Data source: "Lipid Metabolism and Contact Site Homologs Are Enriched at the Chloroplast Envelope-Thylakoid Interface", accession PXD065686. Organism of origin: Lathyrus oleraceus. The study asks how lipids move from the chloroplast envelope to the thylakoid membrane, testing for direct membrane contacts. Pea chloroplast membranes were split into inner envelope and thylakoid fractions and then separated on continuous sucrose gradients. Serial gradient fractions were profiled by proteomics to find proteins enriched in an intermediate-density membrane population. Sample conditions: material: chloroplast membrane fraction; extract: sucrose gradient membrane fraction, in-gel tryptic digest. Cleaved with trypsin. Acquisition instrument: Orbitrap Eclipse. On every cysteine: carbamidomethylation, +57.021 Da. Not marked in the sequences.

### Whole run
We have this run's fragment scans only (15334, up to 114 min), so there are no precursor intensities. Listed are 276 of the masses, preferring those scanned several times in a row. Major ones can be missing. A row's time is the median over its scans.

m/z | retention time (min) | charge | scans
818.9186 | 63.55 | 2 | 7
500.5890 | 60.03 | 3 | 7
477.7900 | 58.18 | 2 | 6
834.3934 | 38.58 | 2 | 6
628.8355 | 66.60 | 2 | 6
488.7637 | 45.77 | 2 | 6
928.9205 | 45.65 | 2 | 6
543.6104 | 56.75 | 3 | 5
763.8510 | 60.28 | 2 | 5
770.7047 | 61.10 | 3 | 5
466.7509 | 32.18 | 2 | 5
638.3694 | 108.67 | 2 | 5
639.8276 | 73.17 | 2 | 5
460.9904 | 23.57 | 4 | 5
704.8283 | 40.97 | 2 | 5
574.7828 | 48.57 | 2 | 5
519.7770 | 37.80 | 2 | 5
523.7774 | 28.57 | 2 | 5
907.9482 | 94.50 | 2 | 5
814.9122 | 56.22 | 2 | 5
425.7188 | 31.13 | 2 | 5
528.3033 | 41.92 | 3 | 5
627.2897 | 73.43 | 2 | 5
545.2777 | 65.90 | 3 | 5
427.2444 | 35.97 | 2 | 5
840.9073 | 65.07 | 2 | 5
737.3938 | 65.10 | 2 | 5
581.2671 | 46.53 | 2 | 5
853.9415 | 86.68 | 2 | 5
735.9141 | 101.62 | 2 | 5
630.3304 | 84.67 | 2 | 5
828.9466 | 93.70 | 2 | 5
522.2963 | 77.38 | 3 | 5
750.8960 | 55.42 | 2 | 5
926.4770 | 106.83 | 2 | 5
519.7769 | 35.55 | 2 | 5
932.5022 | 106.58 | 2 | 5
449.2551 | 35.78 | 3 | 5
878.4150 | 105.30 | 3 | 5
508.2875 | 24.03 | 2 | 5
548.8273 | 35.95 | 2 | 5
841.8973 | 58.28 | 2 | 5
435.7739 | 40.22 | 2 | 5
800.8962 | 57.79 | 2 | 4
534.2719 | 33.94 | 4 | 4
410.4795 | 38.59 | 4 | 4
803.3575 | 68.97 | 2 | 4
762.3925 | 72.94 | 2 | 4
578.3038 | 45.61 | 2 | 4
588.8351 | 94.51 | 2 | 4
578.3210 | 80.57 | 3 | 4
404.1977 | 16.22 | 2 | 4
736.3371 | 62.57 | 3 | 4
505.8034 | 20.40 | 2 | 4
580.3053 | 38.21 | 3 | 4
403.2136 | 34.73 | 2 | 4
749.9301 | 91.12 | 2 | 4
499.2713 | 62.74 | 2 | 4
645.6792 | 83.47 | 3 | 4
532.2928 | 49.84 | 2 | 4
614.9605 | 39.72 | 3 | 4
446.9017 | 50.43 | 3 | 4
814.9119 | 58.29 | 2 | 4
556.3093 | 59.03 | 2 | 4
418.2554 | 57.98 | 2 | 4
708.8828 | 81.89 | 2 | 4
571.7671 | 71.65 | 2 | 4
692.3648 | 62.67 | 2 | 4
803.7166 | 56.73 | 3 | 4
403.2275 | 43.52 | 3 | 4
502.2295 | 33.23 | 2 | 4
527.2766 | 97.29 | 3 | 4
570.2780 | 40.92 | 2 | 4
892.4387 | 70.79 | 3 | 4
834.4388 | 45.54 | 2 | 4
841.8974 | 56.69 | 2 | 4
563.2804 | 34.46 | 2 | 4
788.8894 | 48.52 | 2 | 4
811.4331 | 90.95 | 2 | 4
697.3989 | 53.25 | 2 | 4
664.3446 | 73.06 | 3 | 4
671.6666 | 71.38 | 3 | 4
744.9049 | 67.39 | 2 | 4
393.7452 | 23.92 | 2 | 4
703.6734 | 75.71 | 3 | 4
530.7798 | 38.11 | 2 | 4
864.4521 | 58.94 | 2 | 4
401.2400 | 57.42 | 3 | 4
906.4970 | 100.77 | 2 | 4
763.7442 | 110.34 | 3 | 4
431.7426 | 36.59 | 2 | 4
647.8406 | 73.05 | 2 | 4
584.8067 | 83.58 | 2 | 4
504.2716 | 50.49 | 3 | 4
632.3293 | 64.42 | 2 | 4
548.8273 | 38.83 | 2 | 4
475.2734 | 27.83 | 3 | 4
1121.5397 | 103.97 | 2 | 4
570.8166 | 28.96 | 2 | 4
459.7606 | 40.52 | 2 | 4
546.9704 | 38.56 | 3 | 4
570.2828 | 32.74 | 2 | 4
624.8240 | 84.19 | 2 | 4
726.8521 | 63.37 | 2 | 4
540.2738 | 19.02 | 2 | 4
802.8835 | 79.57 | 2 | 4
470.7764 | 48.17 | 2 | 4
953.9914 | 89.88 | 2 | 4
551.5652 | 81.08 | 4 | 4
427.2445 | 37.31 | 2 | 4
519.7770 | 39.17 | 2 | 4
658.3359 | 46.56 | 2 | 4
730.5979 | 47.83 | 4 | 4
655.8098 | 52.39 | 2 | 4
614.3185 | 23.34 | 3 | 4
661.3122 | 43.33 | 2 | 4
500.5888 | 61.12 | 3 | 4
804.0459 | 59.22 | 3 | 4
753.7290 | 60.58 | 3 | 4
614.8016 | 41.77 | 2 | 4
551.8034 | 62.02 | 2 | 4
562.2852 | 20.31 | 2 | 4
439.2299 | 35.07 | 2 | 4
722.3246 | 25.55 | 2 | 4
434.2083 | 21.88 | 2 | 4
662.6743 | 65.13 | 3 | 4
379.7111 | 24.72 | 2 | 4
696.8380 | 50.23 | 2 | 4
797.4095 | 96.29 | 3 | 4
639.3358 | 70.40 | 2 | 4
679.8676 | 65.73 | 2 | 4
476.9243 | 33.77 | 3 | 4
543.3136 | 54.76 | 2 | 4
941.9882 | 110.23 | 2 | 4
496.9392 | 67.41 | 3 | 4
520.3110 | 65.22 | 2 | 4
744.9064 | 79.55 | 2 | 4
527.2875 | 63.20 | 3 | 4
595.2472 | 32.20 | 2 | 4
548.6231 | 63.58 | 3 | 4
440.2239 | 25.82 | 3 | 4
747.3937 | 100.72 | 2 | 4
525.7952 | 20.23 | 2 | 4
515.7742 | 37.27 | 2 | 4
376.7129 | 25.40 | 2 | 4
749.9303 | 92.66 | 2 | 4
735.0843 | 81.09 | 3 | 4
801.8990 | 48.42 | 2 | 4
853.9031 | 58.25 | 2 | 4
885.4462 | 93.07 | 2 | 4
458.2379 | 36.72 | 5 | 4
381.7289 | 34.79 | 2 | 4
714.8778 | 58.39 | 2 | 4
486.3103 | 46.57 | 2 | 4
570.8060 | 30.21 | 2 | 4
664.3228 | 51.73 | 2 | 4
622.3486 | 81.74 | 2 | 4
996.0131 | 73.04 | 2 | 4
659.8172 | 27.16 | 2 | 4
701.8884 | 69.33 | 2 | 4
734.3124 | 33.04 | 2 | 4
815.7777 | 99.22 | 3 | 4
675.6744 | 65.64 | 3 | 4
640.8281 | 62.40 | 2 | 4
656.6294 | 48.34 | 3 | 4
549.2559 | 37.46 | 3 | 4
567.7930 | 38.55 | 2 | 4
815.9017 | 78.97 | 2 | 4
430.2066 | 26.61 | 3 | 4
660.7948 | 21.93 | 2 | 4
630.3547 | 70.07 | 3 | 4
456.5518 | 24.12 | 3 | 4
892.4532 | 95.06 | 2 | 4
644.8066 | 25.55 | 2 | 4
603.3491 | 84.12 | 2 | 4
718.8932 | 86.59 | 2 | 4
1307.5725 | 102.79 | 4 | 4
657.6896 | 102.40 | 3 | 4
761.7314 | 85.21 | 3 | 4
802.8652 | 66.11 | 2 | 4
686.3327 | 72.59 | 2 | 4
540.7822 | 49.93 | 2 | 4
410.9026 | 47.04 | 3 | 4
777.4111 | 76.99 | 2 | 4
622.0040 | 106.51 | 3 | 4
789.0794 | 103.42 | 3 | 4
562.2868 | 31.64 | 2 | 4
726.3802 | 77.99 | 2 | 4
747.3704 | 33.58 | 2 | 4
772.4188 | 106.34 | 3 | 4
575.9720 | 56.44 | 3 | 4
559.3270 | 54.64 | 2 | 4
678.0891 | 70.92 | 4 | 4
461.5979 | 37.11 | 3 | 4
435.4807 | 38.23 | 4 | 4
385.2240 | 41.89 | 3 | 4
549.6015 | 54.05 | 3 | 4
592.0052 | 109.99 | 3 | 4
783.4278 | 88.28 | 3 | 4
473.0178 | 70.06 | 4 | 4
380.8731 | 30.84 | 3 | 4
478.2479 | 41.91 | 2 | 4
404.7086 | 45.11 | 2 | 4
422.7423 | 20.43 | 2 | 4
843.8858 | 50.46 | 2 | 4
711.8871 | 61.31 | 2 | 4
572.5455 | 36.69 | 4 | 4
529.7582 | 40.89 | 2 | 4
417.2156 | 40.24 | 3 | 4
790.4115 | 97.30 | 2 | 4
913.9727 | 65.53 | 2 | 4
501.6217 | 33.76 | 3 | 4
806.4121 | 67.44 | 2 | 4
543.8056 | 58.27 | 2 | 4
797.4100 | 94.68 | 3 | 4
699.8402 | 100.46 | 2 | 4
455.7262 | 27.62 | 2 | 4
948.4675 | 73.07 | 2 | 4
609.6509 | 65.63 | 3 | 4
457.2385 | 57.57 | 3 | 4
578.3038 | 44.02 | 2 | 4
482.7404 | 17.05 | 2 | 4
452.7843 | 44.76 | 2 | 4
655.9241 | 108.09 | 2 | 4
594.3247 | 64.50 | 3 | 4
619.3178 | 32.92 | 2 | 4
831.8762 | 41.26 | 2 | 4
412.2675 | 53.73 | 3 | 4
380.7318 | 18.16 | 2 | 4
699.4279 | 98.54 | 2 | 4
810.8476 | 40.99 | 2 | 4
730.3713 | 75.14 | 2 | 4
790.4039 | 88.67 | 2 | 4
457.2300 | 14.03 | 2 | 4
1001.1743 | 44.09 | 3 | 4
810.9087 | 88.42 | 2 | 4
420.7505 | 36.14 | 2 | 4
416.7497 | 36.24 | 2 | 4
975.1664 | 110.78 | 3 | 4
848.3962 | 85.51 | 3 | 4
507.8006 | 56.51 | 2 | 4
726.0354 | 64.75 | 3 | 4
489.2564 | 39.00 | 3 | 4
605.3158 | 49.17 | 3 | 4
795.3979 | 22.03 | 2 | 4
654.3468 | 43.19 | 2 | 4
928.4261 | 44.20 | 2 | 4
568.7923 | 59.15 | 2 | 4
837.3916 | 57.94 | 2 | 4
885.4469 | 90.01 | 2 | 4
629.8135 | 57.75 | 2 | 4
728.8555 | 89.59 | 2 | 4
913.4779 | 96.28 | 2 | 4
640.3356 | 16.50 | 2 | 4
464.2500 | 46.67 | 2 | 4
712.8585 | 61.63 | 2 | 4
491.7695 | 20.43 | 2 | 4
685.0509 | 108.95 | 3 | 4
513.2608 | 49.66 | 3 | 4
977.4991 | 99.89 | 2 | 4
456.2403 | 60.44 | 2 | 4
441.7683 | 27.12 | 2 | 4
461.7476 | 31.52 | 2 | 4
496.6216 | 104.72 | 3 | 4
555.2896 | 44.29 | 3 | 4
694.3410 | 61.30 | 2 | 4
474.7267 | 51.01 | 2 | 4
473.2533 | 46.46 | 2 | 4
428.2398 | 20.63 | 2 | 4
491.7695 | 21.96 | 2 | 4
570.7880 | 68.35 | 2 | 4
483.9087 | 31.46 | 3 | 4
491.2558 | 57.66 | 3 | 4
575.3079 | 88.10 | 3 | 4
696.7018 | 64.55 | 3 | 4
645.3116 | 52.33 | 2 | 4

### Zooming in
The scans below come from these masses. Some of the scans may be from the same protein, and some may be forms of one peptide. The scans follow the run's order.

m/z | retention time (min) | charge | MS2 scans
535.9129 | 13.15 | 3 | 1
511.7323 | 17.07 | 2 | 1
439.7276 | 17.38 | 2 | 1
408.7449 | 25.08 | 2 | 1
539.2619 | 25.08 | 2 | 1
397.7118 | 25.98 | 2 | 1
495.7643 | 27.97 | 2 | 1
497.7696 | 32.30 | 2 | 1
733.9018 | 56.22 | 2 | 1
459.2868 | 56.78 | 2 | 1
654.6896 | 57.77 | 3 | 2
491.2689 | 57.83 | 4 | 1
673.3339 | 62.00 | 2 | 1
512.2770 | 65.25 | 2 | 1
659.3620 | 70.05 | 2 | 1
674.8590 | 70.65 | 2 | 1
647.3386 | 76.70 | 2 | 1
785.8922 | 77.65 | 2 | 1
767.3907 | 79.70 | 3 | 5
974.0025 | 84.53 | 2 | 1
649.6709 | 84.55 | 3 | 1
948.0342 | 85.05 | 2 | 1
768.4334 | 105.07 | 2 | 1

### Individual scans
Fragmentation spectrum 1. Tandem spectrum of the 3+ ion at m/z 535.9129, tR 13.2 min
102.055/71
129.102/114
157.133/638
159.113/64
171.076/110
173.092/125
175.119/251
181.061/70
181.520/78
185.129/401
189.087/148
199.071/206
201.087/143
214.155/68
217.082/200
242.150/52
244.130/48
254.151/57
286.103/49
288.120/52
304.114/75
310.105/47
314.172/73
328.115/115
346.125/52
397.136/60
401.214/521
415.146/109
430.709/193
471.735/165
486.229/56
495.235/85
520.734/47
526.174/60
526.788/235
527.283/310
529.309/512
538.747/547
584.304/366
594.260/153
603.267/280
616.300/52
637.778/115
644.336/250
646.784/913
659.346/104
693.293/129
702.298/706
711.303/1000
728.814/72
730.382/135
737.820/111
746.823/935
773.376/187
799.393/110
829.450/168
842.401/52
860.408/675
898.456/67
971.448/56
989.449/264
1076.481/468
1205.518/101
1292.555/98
Fragment matches:
ion	m/z
y12²⁺	711.303
y13²⁺	746.823
y11²⁺	646.784
y12-H2O²⁺	702.298
y7	860.408
a2	157.133
y9²⁺	538.747
y3	401.214
y4	529.309
y9	1076.481
b2	185.129
b11²⁺	603.267
y8	989.449
y1	175.119
y5	644.336
int. ES-H2O	199.071
int. ES	217.082
y7²⁺	430.709
y6	773.376
b11-H2O²⁺	594.260
int. ES-CO	189.087
int. AE	201.087
int. AE-CO	173.092
int. ESE-H2O	328.115
y11-H2O²⁺	637.778
y13-H2O²⁺	737.820
b11	1205.518
y11	1292.555
y8²⁺	495.235
int. SES	304.114
b3	314.172
E immonium	102.055
y8-H2O²⁺	486.229
y8-H2O	971.448
int. AES	288.120
int. ESE	346.125
y7-H2O	842.401
int. SES-H2O	286.103
int. DK	244.130
Best candidate: LAESESESEDKPER
Certainty: 99%
Alternatives: none
Protein: Saccharopine dehydrogenase NADP binding domain-containing protein (KIW84_074118, A0A9D4VRV3)

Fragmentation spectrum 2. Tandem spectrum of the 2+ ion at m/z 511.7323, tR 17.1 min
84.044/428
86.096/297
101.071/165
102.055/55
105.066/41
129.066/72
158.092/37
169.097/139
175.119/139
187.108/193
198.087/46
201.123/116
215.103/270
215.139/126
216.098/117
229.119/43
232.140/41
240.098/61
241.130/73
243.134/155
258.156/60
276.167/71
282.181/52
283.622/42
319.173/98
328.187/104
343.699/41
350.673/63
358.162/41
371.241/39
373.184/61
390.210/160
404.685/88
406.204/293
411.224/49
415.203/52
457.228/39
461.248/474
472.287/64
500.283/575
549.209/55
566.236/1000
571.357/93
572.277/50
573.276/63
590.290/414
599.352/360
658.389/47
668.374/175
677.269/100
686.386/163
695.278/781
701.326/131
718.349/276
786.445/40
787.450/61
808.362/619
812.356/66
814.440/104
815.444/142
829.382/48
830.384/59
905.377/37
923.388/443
Fragment matches:
ion	m/z
y5	566.236
y6	695.278
y7	808.362
y8	923.388
E-H2O immonium	84.044
L/I immonium	86.096
y4	406.204
b2	215.103
a2	187.108
int. LE	243.134
y1	175.119
int. LE-CO	215.139
int. DL-CO	201.123
b3	328.187
y6-H2O	677.269
y3	319.173
y7²⁺	404.685
y5-NH3	549.209
E immonium	102.055
int. DL	229.119
y5²⁺	283.622
y2	232.140
int. DLE	358.162
b4	457.228
y1-NH3	158.092
y8-H2O	905.377
Best candidate: VDLECSSGR
Certainty: 99%
Alternatives: none
Protein: Saccharopine dehydrogenase NADP binding domain-containing protein (KIW84_074118, A0A9D4VRV3)
Further peaks fit a co-eluting peptide: TRLEVSQQEANTR, charge 3, m/z 511.27; its peaks: b2 258.156, y2 276.167, b3 371.241, y3 390.210, y4 461.248, b4 500.283, y5 590.290, b5 599.352, b6 686.386, y6 718.349, b7 814.440

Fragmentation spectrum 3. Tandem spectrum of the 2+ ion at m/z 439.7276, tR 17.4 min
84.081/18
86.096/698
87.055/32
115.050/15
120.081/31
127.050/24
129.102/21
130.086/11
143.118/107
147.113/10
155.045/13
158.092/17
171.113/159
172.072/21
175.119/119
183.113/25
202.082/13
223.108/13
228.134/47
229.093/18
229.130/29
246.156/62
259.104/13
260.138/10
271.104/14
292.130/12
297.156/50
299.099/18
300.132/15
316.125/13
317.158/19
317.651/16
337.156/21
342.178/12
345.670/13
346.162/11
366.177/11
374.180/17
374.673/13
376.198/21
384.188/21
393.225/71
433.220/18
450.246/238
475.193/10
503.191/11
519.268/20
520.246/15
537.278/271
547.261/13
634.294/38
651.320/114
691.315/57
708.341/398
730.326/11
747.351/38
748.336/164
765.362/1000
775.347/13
Fragment matches:
ion	m/z
y8	765.362
L/I immonium	86.096
y7	708.341
y5	537.278
y4	450.246
y8-NH3	748.336
b2	171.113
y1	175.119
y6	651.320
a2	143.118
y3	393.225
y2	246.156
y7-NH3	691.315
b3	228.134
y8-H2O	747.351
y6-NH3	634.294
N immonium	87.055
F immonium	120.081
y2-NH3	229.130
int. GN	172.072
y3-NH3	376.198
y5-H2O	519.268
y6-H2O²⁺	317.158
int. GGN	229.093
y4-NH3	433.220
y1-NH3	158.092
y8-H2O²⁺	374.180
y6-NH3²⁺	317.651
int. GG	115.050
y5-NH3	520.246
int. GGNS	316.125
y8-NH3²⁺	374.673
int. GNS	259.104
int. NS	202.082
y7-H2O²⁺	345.670
int. SGF	292.130
b4	342.178
y7-NH3²⁺	346.162
y5-H2O²⁺	260.138
Best candidate: LGGNSGFAR
Certainty: 99%
Alternatives: none
Protein: Saccharopine dehydrogenase NADP binding domain-containing protein (KIW84_074118, A0A9D4VRV3)

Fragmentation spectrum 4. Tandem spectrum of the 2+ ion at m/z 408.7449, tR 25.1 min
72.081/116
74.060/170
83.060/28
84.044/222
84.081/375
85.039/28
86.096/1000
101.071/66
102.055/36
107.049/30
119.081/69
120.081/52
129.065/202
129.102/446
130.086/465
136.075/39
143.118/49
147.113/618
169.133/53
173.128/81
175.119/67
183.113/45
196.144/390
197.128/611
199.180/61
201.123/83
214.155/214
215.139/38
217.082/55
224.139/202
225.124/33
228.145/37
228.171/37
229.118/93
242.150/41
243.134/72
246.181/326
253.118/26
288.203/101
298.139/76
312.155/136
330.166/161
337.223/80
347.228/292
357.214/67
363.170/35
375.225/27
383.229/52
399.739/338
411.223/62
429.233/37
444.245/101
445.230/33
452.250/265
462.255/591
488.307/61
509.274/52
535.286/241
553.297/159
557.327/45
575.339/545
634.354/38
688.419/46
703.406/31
Fragment matches:
ion	m/z
L/I immonium	86.096
y1	147.113
y4	462.255
y5	575.339
y1-NH3	130.086
y1-H2O	129.102
K-NH3 immonium	84.081
p-H2O²⁺	399.739
y2	246.181
y3	347.228
b4-H2O	452.250
Q-NH3 immonium	84.044
a2	214.155
b2-H2O	224.139
T immonium	74.060
int. IDT	330.166
b5-H2O	553.297
int. IDT-H2O	312.155
V immonium	72.081
y4-H2O	444.245
int. ID	229.118
int. TV	201.123
int. TV-CO	173.128
b3-H2O	337.223
a1	101.071
int. DT	217.082
y6	688.419
int. TV-H2O	183.113
y5-H2O	557.327
b2	242.150
int. IDTV	429.233
y2-H2O	228.171
b2-NH3	225.124
y4-NH3	445.230
Best candidate: QIIDTVK
Certainty: 99%
Alternatives: none
Protein: Uroporphyrinogen decarboxylase (KIW84_053866, A0A9D4WWA2)

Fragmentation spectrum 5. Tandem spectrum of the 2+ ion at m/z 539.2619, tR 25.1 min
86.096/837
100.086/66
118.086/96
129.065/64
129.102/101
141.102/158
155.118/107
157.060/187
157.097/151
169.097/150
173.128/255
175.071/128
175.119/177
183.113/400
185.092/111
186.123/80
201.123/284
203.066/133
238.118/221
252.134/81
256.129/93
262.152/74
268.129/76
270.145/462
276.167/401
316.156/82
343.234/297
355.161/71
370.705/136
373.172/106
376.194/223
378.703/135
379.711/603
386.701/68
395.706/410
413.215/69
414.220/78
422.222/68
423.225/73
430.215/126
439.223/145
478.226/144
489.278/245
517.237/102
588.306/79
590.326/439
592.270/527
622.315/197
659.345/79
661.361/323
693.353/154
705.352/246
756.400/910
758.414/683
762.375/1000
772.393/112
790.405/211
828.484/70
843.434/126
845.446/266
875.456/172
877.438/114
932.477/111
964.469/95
Fragment matches:
ion	m/z
y7	762.375
L/I immonium	86.096
y5	592.270
y2	276.167
y6	705.352
y1	175.119
y8	875.456
y4	478.226
b2	203.066
a2	175.071
b4	373.172
b4-H2O	355.161
Best candidate: SDLGLNSDTR
Certainty: 99%
Alternatives: none
Protein: Uncharacterized protein (KIW84_061836, A0A9D5A506)

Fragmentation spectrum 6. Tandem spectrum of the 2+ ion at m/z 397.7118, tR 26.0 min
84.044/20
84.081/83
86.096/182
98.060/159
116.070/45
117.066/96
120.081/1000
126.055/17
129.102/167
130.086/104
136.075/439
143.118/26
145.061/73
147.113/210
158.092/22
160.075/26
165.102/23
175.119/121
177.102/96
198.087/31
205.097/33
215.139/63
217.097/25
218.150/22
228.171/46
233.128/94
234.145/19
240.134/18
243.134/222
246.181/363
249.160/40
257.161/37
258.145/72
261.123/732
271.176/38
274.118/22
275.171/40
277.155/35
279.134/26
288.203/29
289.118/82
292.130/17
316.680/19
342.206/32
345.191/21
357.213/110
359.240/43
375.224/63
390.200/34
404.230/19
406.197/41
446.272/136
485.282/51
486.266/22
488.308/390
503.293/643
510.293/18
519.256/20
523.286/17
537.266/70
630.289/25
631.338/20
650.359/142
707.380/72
Fragment matches:
ion	m/z
F immonium	120.081
y5	503.293
L/I immonium	86.096
y6	650.359
y4	446.272
y1	175.119
a2	117.066
b2	145.061
y7	707.380
y5-H2O	485.282
y3	359.240
y2-NH3	271.176
y2	288.203
y5-NH3	486.266
y1-NH3	158.092
b3-H2O	274.118
y7-H2O²⁺	345.191
y6-H2O²⁺	316.680
b3	292.130
Best candidate: SGFGSALR
Certainty: 99%
Alternatives: none
Protein: Protein NEOXANTHIN-DEFICIENT 1 (KIW84_010045, A0A9D5BB09)

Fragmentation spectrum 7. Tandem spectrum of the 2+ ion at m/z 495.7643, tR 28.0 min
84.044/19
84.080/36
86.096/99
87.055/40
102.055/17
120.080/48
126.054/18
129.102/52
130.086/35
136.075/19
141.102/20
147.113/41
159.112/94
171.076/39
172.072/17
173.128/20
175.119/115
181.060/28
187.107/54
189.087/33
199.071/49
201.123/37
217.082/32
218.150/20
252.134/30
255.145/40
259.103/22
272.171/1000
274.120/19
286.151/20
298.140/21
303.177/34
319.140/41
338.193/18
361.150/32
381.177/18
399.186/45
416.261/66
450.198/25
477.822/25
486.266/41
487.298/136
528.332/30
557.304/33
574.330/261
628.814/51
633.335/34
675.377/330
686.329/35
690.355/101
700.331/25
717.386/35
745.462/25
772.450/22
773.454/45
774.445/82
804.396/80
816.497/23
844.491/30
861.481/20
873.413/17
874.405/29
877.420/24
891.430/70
Fragment matches:
ion	m/z
y6	675.377
y5	574.330
y4	487.298
y1	175.119
L/I immonium	86.096
y7	774.445
y3	416.261
b2-H2O	199.071
b4-H2O	399.186
y2	303.177
a2	189.087
y5-NH3	557.304
b2	217.082
b3-H2O	298.140
y2-NH3	286.151
y8	861.481
E-H2O immonium	84.044
y6²⁺	338.193
a1	102.055
Best candidate: ESVTSALQR
Certainty: 99%
Alternatives: none
Protein: Protein LOW PSII ACCUMULATION 1 (KIW84_030999, A0A9D5B016)

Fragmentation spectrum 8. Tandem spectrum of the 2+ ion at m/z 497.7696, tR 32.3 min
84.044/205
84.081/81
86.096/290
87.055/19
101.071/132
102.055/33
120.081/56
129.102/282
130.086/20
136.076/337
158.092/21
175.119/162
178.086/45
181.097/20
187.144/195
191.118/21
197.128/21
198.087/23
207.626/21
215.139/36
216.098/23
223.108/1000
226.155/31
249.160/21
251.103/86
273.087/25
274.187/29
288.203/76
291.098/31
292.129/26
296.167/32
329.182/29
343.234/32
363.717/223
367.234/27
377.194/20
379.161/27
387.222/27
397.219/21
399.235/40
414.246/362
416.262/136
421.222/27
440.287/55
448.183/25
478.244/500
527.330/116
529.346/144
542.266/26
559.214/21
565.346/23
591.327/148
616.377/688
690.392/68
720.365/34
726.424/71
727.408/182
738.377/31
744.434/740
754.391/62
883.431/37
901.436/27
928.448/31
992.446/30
Fragment matches:
ion	m/z
a2	223.108
y6	744.434
y5	616.377
Y immonium	136.076
L/I immonium	86.096
y6-H2O²⁺	363.717
Q-NH3 immonium	84.044
y6-NH3	727.408
y1	175.119
y4	529.346
y3	416.262
Q immonium	101.071
b2	251.103
y2	288.203
y6-H2O	726.424
y3-NH3	399.235
int. QSI	329.182
b3	379.161
int. YQ	292.129
b4-H2O	448.183
int. QS	216.098
int. QS-H2O	198.087
y1-NH3	158.092
Best candidate: SYQSIQIR
Certainty: 99%
Alternatives: none
Protein: Protein root UVB sensitive 1 (KIW84_024254, A0A9D5B7H6)

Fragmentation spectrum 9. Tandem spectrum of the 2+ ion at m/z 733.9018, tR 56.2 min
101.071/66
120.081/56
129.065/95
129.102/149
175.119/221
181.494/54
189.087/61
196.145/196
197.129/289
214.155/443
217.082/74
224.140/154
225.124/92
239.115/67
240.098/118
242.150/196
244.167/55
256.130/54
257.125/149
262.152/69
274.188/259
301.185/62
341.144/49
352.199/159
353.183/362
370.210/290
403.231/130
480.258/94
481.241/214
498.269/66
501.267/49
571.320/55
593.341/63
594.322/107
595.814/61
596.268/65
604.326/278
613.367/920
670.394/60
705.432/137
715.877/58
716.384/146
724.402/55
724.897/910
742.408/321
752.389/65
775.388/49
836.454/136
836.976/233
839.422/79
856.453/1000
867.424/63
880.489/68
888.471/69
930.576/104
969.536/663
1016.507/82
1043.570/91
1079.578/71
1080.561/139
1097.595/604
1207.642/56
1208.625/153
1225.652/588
Fragment matches:
ion	m/z
y7	856.453
y5	613.367
p-H2O²⁺	724.897
y8	969.536
y9	1097.595
y10	1225.652
a2	214.155
b3-NH3	353.183
y6	742.408
b3	370.210
y10-H2O²⁺	604.326
y2	274.188
y1	175.119
b4-NH3	481.241
b2	242.150
b3-H2O	352.199
b2-H2O	224.140
y10-NH3	1208.625
int. QQ	257.125
y9-NH3	1080.561
y3	403.231
b5-NH3	594.322
b4-H2O	480.258
b2-NH3	225.124
y7-NH3	839.422
y9-H2O	1079.578
a1	101.071
b4	498.269
b5-H2O	593.341
y10-H2O	1207.642
y6-H2O	724.402
int. NEP	341.144
Best candidate: QIQQLNEPIEVR
Certainty: 99%
Alternatives: none
Protein: S1 motif domain-containing protein (KIW84_065128, A0A9D4WEK3)

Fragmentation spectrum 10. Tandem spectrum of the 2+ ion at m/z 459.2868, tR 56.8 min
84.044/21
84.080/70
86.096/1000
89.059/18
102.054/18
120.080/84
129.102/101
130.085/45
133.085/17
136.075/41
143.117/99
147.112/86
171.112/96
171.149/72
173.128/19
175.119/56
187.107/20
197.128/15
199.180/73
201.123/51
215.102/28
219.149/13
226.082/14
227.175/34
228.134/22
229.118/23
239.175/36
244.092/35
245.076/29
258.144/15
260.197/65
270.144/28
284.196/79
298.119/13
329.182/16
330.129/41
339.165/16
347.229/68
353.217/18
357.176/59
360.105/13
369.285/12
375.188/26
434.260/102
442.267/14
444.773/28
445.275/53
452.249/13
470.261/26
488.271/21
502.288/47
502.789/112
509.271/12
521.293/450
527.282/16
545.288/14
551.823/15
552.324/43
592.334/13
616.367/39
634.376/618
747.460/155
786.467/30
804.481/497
Fragment matches:
ion	m/z
L/I immonium	86.096
y6	634.376
y8	804.481
y5	521.293
y7	747.460
y4	434.260
y1-H2O	129.102
a2	143.117
b2	171.112
y1	147.112
b3	284.196
int. IL-CO	199.180
K-NH3 immonium	84.080
y3	347.229
y2	260.197
int. LS	201.123
y1-NH3	130.085
y6-H2O	616.367
int. IL	227.175
y8-H2O	786.467
int. LSSS	375.188
int. LS-CO	173.128
Best candidate: LGILSSSLK
Certainty: 99%
Alternatives: none
Protein: CBM20 domain-containing protein (KIW84_021965, A0A9D5B621)

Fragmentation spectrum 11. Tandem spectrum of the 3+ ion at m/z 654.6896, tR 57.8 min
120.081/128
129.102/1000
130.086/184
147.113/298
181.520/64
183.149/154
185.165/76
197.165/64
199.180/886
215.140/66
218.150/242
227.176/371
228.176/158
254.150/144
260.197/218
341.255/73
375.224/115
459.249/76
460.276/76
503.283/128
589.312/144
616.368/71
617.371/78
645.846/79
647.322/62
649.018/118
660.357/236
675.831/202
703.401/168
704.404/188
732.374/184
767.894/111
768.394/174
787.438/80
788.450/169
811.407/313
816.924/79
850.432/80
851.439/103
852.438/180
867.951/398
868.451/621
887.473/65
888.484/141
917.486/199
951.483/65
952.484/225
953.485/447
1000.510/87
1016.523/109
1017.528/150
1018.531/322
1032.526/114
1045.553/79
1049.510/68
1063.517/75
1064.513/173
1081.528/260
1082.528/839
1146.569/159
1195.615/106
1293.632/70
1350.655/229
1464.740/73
Fragment matches:
ion	m/z
y1-H2O	129.102
y16²⁺ 13C	868.451
y16²⁺	867.951
y15²⁺	811.407
y1	147.113
y2	218.150
y6	660.357
y12	1350.655
y12²⁺	675.831
y8	917.486
y13²⁺	732.374
y1-NH3	130.086
y14²⁺ 13C	768.394
y7	788.450
y10	1146.569
y5	589.312
F immonium	120.081
p-NH3³⁺	649.018
y9	1032.526
y14²⁺	767.894
y8²⁺	459.249
y4	460.276
b3	341.255
y11	1293.632
y11²⁺	647.322
Best candidate: KVLSALGFNDEKAEEIAK
Certainty: 99%
Alternatives: none
Protein: Clp R domain-containing protein (KIW84_013161, A0A9D5BJT6)
Further peaks fit a co-eluting peptide: LLETM(ox)SLQDIK, charge 2, m/z 653.85; its peaks: b2 227.176, y2 260.197, y3 375.224, y4 503.283, y5 616.368, y6 703.401, y7 850.432, y8 951.483

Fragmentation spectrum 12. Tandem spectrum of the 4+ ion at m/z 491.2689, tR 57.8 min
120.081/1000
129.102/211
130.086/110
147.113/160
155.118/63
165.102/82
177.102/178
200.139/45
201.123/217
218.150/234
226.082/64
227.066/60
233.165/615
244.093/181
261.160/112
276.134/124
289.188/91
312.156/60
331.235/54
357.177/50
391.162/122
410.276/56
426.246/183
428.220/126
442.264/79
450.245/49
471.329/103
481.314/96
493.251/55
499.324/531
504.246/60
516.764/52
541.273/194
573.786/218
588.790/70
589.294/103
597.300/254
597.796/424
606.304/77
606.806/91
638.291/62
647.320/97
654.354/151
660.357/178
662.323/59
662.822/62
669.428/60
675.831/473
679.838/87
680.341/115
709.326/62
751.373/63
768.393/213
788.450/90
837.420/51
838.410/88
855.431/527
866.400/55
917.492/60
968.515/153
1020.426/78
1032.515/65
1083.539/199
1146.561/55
Same neutral mass as scan 11, in a different charge state and at about the same time. Shared peaks include that scan's y2, y6, y7, y8, y9, y10, y11²⁺ and y12²⁺.
Fragment matches:
ion	m/z
F immonium	120.081
b5	499.324
y12²⁺	675.831
y2	218.150
y10²⁺	573.786
y2-NH3	201.123
y1-H2O	129.102
y15³⁺	541.273
y6	660.357
y1	147.113
y1-NH3	130.086
a5	471.329
y11²⁺	647.320
b5-H2O	481.314
y7	788.450
y4-H2O	442.264
y9	1032.515
b7	669.428
y8	917.492
b4-H2O	410.276
y10	1146.561
y3	331.235
y9²⁺	516.764
y8-H2O²⁺	450.245
y2-H2O	200.139
Best candidate: KVLSALGFNDEKAEEIAK
Certainty: 99%
Alternatives: none
Protein: Clp R domain-containing protein (KIW84_013161, A0A9D5BJT6)
Further peaks fit a co-eluting peptide: LFQDISNLDHAAK, charge 3, m/z 491.26; its peaks: b2 261.160, y3 289.188, y4 426.246, b4 504.246, y6 654.354, y8 855.431, y9 968.515, y10 1083.539

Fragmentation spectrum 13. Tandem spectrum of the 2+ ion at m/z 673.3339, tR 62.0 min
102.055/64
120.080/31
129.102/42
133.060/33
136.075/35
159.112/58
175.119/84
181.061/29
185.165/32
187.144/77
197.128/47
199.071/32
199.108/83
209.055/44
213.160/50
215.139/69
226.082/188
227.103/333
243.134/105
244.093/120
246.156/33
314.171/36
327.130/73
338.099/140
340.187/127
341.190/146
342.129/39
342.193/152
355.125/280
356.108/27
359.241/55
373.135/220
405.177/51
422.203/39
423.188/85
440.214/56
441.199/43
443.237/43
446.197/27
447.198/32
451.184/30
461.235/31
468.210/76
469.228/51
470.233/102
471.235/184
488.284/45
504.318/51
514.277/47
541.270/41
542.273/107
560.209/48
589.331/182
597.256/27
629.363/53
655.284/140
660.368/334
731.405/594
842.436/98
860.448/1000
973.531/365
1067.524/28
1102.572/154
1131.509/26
Fragment matches:
ion	m/z
y8	860.448
y7	731.405
y9	973.531
y6	660.368
b3-H2O	355.125
b3	373.135
b2-H2O	226.082
y5	589.331
y10	1102.572
b2	244.093
int. EI	243.134
y8-H2O	842.436
y1	175.119
b4-H2O	468.210
int. EI-CO	215.139
a1	102.055
y3	359.241
y4	488.284
int. IEA	314.171
y2	246.156
b5-H2O	597.256
b3-NH3	356.108
Best candidate: ENEIEAATELAR
Certainty: 99%
Alternatives: none
Protein: Uncharacterized protein (KIW84_061836, A0A9D5A506)

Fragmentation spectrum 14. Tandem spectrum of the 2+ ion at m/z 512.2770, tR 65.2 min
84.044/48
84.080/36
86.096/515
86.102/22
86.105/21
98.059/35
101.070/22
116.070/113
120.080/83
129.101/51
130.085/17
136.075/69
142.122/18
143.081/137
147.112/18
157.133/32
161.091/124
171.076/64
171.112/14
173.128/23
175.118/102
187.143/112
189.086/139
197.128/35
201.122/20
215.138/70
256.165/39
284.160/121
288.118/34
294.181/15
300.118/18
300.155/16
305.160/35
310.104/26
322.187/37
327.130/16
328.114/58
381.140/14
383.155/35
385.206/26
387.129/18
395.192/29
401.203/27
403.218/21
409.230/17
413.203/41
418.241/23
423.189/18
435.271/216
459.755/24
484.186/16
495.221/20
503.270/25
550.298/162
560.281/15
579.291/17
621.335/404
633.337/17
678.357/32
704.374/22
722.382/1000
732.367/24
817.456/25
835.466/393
Fragment matches:
ion	m/z
y6	722.382
L/I immonium	86.096
y5	621.335
y7	835.466
y3	435.271
y4	550.298
b2	189.086
a2	161.091
b3-H2O	284.160
int. TI-CO	187.143
y1	175.118
F immonium	120.080
int. TI	215.138
b2-H2O	171.076
y2	322.187
y2-NH3	305.160
int. TI-H2O	197.128
int. TAD	288.118
int. ITAD	401.203
b4-H2O	385.206
y7-H2O	817.456
p-H2O²⁺	503.270
y8-H2O²⁺	459.755
y6-H2O	704.374
b4	403.218
y7-H2O²⁺	409.230
int. ADL	300.155
Best candidate: STITADLFR
Certainty: 99%
Alternatives: none
Protein: Uncharacterized protein (KIW84_076883, A0A9D4VZG8)

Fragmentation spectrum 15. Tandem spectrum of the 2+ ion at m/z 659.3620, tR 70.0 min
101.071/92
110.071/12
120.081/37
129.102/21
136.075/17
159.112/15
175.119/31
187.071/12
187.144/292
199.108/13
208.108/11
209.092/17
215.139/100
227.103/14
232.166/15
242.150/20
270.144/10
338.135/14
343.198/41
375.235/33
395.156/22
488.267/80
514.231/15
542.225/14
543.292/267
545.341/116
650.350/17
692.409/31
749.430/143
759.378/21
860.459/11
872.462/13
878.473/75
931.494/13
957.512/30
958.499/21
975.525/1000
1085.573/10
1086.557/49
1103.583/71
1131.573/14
Fragment matches:
ion	m/z
y9	975.525
a2	187.144
y10-H2O²⁺	543.292
y7	749.430
y5	545.341
b2	215.139
Q immonium	101.071
y9²⁺	488.267
y8	878.473
y10	1103.583
y10-NH3	1086.557
b3	343.198
F immonium	120.081
y3	375.235
y6	692.409
y1	175.119
y9-H2O	957.512
y9-NH3	958.499
int. LQ	242.150
int. PE-H2O	209.092
int. PE	227.103
int. PE-CO	199.108
int. EG	187.071
y8-H2O	860.459
y10-H2O	1085.573
Best candidate: TLQPEGFGLTVR
Certainty: 99%
Alternatives: none
Protein: CBM20 domain-containing protein (KIW84_021965, A0A9D5B621)

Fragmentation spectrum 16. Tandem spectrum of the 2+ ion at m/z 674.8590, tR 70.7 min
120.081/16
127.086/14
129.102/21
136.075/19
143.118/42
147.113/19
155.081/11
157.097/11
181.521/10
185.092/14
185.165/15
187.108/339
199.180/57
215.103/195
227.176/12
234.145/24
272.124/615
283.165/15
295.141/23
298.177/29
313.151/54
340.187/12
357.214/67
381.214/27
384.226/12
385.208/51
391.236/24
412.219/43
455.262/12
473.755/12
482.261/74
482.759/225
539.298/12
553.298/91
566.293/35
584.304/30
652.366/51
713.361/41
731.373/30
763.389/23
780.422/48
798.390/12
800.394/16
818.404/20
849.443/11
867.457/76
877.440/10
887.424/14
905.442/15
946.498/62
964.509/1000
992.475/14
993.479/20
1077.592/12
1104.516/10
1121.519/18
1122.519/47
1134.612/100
Fragment matches:
ion	m/z
y9	964.509
b3	272.124
a2	187.108
y9²⁺	482.759
b2	215.103
y11	1134.612
y5	553.298
b9	867.457
b5	482.261
a4	357.214
y9-H2O	946.498
int. PSQ	313.151
b4	385.208
y6	652.366
y7	780.422
int. PSQV	412.219
int. PSQVAT	584.304
int. LPS	298.177
y3	381.214
y2	234.145
int. PSQ-H2O	295.141
y1-H2O	129.102
y1	147.113
F immonium	120.081
int. PS	185.092
y10	1077.592
y9-H2O²⁺	473.755
y10²⁺	539.298
b9-H2O	849.443
int. VG	157.097
Best candidate: DVGLPSQVATFSK
Certainty: 99%
Alternatives: none
Protein: Protein NEOXANTHIN-DEFICIENT 1 (KIW84_010045, A0A9D5BB09)

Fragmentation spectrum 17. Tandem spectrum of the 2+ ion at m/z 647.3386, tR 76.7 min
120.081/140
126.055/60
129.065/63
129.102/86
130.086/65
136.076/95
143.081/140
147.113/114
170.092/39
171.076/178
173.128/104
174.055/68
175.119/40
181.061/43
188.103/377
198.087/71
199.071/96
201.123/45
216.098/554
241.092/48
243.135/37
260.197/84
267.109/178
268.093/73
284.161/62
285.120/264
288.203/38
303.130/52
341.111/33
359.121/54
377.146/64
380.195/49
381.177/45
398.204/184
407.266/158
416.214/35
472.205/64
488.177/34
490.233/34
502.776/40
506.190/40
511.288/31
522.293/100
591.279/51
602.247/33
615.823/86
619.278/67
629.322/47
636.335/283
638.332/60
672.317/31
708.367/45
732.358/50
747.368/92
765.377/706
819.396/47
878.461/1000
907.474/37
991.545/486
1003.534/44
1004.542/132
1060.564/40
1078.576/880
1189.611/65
Fragment matches:
ion	m/z
y7	878.461
y9	1078.576
y6	765.377
b2	216.098
y8	991.545
a2	188.103
y5	636.335
b3-H2O	285.120
b4-H2O	398.204
y3	407.266
F immonium	120.081
y1	147.113
int. SL-CO	173.128
y4	522.293
b2-NH3	199.071
y6-H2O	747.368
y1-H2O	129.102
y2	260.197
b2-H2O	198.087
y1-NH3	130.086
int. NDF	377.146
int. LEND	472.205
p-H2O²⁺	638.332
int. END	359.121
b3	303.130
int. SL	201.123
y9-H2O	1060.564
int. ENDF	506.190
int. LE	243.135
b4	416.214
int. NDFL	490.233
int. END-H2O	341.111
b5-H2O	511.288
Best candidate: NTSLLENDFLK
Certainty: 99%
Alternatives: none
Protein: CBM20 domain-containing protein (KIW84_021965, A0A9D5B621)

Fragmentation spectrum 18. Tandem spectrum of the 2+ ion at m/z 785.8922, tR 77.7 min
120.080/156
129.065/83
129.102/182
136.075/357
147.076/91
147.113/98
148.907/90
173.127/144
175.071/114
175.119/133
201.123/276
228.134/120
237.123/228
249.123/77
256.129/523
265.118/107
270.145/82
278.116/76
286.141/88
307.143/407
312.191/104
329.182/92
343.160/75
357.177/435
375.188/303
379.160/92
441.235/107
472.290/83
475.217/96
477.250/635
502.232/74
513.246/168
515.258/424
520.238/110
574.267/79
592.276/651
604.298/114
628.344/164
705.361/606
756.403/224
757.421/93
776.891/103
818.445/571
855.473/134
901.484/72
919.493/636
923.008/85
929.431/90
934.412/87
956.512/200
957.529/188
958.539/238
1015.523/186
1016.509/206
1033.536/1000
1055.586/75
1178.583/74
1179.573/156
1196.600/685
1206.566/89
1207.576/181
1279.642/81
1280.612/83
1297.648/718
Fragment matches:
ion	m/z
y9	1033.536
y11	1297.648
y10	1196.600
y5	592.276
y8	919.493
y4	477.250
y6	705.361
y7	818.445
b3-H2O	256.129
b4-H2O	357.177
y2	307.143
Y immonium	136.075
b4	375.188
int. VT	201.123
int. TY-CO	237.123
y9-NH3	1016.509
y9-H2O	1015.523
y1-H2O	129.102
y10-NH3	1179.573
int. VT-CO	173.127
b2	175.071
b5-H2O	520.238
int. TY	265.118
p-H2O²⁺	776.891
y1	147.113
int. NTL	329.182
int. TYN	379.160
a2	147.076
int. IDG	286.141
y11-NH3	1280.612
y11-H2O	1279.642
y5-H2O	574.267
int. YN	278.116
y10-H2O	1178.583
y8-H2O	901.484
Best candidate: SSVTYNTLIDGLCK
Certainty: 99%
Alternatives: none
Protein: Uncharacterized protein (KIW84_061836, A0A9D5A506)

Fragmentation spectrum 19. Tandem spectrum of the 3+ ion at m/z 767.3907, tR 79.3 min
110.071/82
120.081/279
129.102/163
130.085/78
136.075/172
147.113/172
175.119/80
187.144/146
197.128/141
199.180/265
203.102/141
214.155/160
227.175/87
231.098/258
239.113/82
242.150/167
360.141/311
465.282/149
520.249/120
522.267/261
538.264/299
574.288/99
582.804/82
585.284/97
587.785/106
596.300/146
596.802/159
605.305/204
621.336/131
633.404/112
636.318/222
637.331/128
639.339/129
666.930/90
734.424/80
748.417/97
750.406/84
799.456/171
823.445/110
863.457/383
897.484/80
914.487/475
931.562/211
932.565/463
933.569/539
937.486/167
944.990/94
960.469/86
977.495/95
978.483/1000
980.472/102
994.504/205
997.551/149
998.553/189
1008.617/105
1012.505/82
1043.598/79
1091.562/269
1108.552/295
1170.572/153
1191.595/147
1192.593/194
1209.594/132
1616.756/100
Fragment matches: none made
Best candidate: no confident match

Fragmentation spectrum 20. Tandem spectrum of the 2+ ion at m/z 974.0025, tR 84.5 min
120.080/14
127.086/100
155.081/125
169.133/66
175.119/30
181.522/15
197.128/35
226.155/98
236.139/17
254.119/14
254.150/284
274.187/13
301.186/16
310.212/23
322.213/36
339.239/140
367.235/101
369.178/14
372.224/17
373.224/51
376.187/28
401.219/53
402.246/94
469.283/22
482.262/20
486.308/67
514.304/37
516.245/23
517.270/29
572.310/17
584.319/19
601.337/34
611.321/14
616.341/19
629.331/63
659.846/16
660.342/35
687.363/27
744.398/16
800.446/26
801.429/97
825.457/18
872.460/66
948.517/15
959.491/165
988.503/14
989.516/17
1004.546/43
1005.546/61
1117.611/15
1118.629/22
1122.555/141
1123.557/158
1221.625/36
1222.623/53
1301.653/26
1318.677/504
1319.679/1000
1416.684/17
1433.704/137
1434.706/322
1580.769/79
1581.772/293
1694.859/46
Fragment matches:
ion	m/z
y12	1318.677
b3	254.150
y9	959.491
y10 13C	1123.557
y10	1122.555
a4	339.239
y13	1433.704
b2	155.081
b4	367.235
a2	127.086
a3	226.155
y7	801.429
y3	402.246
y14	1580.769
a5	486.308
int. PV-CO	169.133
y8	872.460
b6	629.331
y11 13C	1222.623
b5	514.304
y11	1221.625
int. PV	197.128
a6	601.337
y1	175.119
y4	517.270
int. IFD	376.187
y12-NH3	1301.653
int. PVI	310.212
y5	616.341
b8	825.457
int. PVIFD	572.310
y13-NH3	1416.684
b3-H2O	236.139
y12²⁺	659.846
y6	744.398
F immonium	120.080
y11²⁺	611.321
y2	274.187
Best candidate: GPVIFDPVYSAGQVDQVR
Certainty: 99%
Alternatives: none
Protein: Uroporphyrinogen decarboxylase (KIW84_053866, A0A9D4WWA2)

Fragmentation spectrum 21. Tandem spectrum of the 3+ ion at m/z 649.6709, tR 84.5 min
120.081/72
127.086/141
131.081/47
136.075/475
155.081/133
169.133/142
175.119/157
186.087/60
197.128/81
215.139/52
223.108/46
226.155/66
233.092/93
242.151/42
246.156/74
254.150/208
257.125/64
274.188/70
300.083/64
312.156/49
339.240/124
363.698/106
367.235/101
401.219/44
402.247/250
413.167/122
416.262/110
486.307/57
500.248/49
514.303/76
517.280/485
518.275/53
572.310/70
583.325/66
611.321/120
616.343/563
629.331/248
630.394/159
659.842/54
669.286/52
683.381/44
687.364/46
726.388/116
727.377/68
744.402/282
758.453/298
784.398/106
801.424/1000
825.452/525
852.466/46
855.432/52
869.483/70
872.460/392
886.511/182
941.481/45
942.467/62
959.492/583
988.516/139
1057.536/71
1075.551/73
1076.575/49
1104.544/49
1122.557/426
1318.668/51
The same neutral mass as scan 20, at another charge and at about the same time. Shared peaks include that scan's y6, y7, y8, y9, y10, y11²⁺, y12 and y12²⁺.
Fragment matches:
ion	m/z
y7	801.424
y9	959.492
y5	616.343
b8	825.452
y4	517.280
Y immonium	136.075
y10	1122.557
y8	872.460
y6	744.402
y3	402.247
b6	629.331
b3	254.150
y1	175.119
int. PV-CO	169.133
a2	127.086
b9	988.516
b2	155.081
a4	339.240
y11²⁺	611.321
b7	726.388
y7-NH3	784.398
y6-H2O²⁺	363.698
b4	367.235
int. PV	197.128
b5	514.303
b10	1075.551
F immonium	120.081
b10-H2O	1057.536
int. PVIFD	572.310
y2	274.188
y6-NH3	727.377
a3	226.155
int. AGQ	257.125
y9-NH3	942.467
int. GQ	186.087
a5	486.307
y12²⁺	659.842
y8-NH3	855.432
y12	1318.668
y4-NH3	500.248
y10-H2O	1104.544
int. DPV	312.156
y9-H2O	941.481
y7²⁺	401.219
Best candidate: GPVIFDPVYSAGQVDQVR
Certainty: 99%
Alternatives: none
Protein: Uroporphyrinogen decarboxylase (KIW84_053866, A0A9D4WWA2)

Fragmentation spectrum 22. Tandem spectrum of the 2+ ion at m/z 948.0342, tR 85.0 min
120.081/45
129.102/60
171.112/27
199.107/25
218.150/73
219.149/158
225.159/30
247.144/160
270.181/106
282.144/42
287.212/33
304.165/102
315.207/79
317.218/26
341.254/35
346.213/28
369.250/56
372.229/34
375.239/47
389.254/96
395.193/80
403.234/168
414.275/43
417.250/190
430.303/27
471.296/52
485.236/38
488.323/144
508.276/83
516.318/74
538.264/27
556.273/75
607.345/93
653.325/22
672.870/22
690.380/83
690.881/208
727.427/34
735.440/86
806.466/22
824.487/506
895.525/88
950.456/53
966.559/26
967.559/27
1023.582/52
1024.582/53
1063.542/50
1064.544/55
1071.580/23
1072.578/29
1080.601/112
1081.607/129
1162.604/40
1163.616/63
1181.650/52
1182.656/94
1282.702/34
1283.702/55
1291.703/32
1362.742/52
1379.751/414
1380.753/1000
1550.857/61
Fragment matches:
ion	m/z
y8	824.487
y15	1379.751
int. FVGL	417.250
b4	403.234
b2	247.144
a2	219.149
a5	488.323
y12 13C	1081.607
y12	1080.601
int. VGL	270.181
int. FVG	304.165
int. PPAEIV	607.345
y9	895.525
y15²⁺	690.380
int. PPAEI	508.276
int. PPAE	395.193
b5	516.318
y2	218.150
y11 13C	1024.582
y11	1023.582
y13	1181.650
a4	375.239
F immonium	120.081
int. PTTGGA	485.236
int. IVK	341.254
y14	1282.702
y7	727.427
b12 13C	1072.578
b3	346.213
y4	430.303
y10 13C	967.559
y10	966.559
y3	317.218
b12	1071.580
Best candidate: VFVGLPTTGGAAPPAEIVKA
Certainty: 99%
Alternatives: none
Protein: Mitochondrial phosphate carrier protein 3 (KIW84_033143, A0A9D5AZK3)

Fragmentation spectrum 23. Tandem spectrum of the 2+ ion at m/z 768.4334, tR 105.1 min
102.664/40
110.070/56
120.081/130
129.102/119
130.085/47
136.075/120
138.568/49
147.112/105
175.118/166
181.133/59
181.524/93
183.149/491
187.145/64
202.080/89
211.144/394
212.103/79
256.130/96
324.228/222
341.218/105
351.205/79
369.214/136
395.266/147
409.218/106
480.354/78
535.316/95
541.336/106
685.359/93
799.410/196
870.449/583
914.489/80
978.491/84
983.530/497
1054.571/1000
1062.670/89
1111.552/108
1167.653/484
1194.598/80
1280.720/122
Fragment matches:
ion	m/z
y9	1054.571
y7	870.449
y8	983.530
int. PL-CO	183.149
y10	1167.653
int. PL	211.144
int. PLI	324.228
y6	799.410
y1	175.118
int. APLI	395.266
b4	369.214
y11	1280.720
Y immonium	136.075
y3	409.218
a4	341.218
b3	256.130
b6-H2O	535.316
y5	685.359
b4-H2O	351.205
Best candidate: SAPLIALANYIAYR
Certainty: 99%
Alternatives: none
Protein: Geranylgeranyl diphosphate synthase (KIW84_042780, A0A9D4XGF5)

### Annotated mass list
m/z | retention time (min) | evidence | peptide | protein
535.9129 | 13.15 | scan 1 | LAESESESEDKPER | Saccharopine dehydrogenase NADP binding domain-containing protein (A0A9D4VRV3)
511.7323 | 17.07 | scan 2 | VDLECSSGR | Saccharopine dehydrogenase NADP binding domain-containing protein (A0A9D4VRV3)
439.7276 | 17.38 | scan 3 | LGGNSGFAR | Saccharopine dehydrogenase NADP binding domain-containing protein (A0A9D4VRV3)
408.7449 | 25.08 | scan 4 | QIIDTVK | Uroporphyrinogen decarboxylase (A0A9D4WWA2)
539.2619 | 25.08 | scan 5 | SDLGLNSDTR | Uncharacterized protein (A0A9D5A506)
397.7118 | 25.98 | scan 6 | SGFGSALR | Protein NEOXANTHIN-DEFICIENT 1 (A0A9D5BB09)
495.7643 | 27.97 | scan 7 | ESVTSALQR | Protein LOW PSII ACCUMULATION 1 (A0A9D5B016)
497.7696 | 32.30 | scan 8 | SYQSIQIR | Protein root UVB sensitive 1 (A0A9D5B7H6)
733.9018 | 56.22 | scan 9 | QIQQLNEPIEVR | S1 motif domain-containing protein (A0A9D4WEK3)
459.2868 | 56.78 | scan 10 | LGILSSSLK | CBM20 domain-containing protein (A0A9D5B621)
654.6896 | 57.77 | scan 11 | KVLSALGFNDEKAEEIAK | Clp R domain-containing protein (A0A9D5BJT6)
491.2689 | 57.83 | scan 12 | KVLSALGFNDEKAEEIAK | Clp R domain-containing protein (A0A9D5BJT6)
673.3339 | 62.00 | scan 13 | ENEIEAATELAR | Uncharacterized protein (A0A9D5A506)
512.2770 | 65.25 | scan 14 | STITADLFR | Uncharacterized protein (A0A9D4VZG8)
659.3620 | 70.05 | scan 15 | TLQPEGFGLTVR | CBM20 domain-containing protein (A0A9D5B621)
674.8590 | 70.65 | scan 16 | DVGLPSQVATFSK | Protein NEOXANTHIN-DEFICIENT 1 (A0A9D5BB09)
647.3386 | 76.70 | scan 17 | NTSLLENDFLK | CBM20 domain-containing protein (A0A9D5B621)
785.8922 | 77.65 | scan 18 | SSVTYNTLIDGLCK | Uncharacterized protein (A0A9D5A506)
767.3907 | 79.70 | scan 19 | not assigned | -
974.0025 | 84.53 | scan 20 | GPVIFDPVYSAGQVDQVR | Uroporphyrinogen decarboxylase (A0A9D4WWA2)
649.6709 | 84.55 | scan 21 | GPVIFDPVYSAGQVDQVR | Uroporphyrinogen decarboxylase (A0A9D4WWA2)
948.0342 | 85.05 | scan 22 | VFVGLPTTGGAAPPAEIVKA | Mitochondrial phosphate carrier protein 3 (A0A9D5AZK3)
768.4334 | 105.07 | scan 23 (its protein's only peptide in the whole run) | SAPLIALANYIAYR | Geranylgeranyl diphosphate synthase (A0A9D4XGF5) (rests on one peptide)

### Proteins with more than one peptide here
- Scans 1, 2 and 3: 3 peptides of Saccharopine dehydrogenase NADP binding domain-containing protein (KIW84_074118, A0A9D4VRV3). These scans cover residues 77-85, 178-191 and 362-370 of its 455 residues.
- Scans 4, 20 and 21: 2 peptides of Uroporphyrinogen decarboxylase (KIW84_053866, A0A9D4WWA2). These scans cover residues 134-151 and 267-273 of its 385 residues.
- Scans 5, 13 and 18: 3 peptides of Uncharacterized protein (KIW84_061836, A0A9D5A506). These scans cover residues 164-173, 396-407 and 522-535 of its 767 residues.
- Scans 6 and 16: 2 peptides of Protein NEOXANTHIN-DEFICIENT 1 (KIW84_010045, A0A9D5BB09). These scans cover residues 141-153 and 166-173 of its 335 residues.
- Scans 10, 15 and 17: 3 peptides of CBM20 domain-containing protein (KIW84_021965, A0A9D5B621). These scans cover residues 215-225, 589-600 and 911-919 of its 977 residues.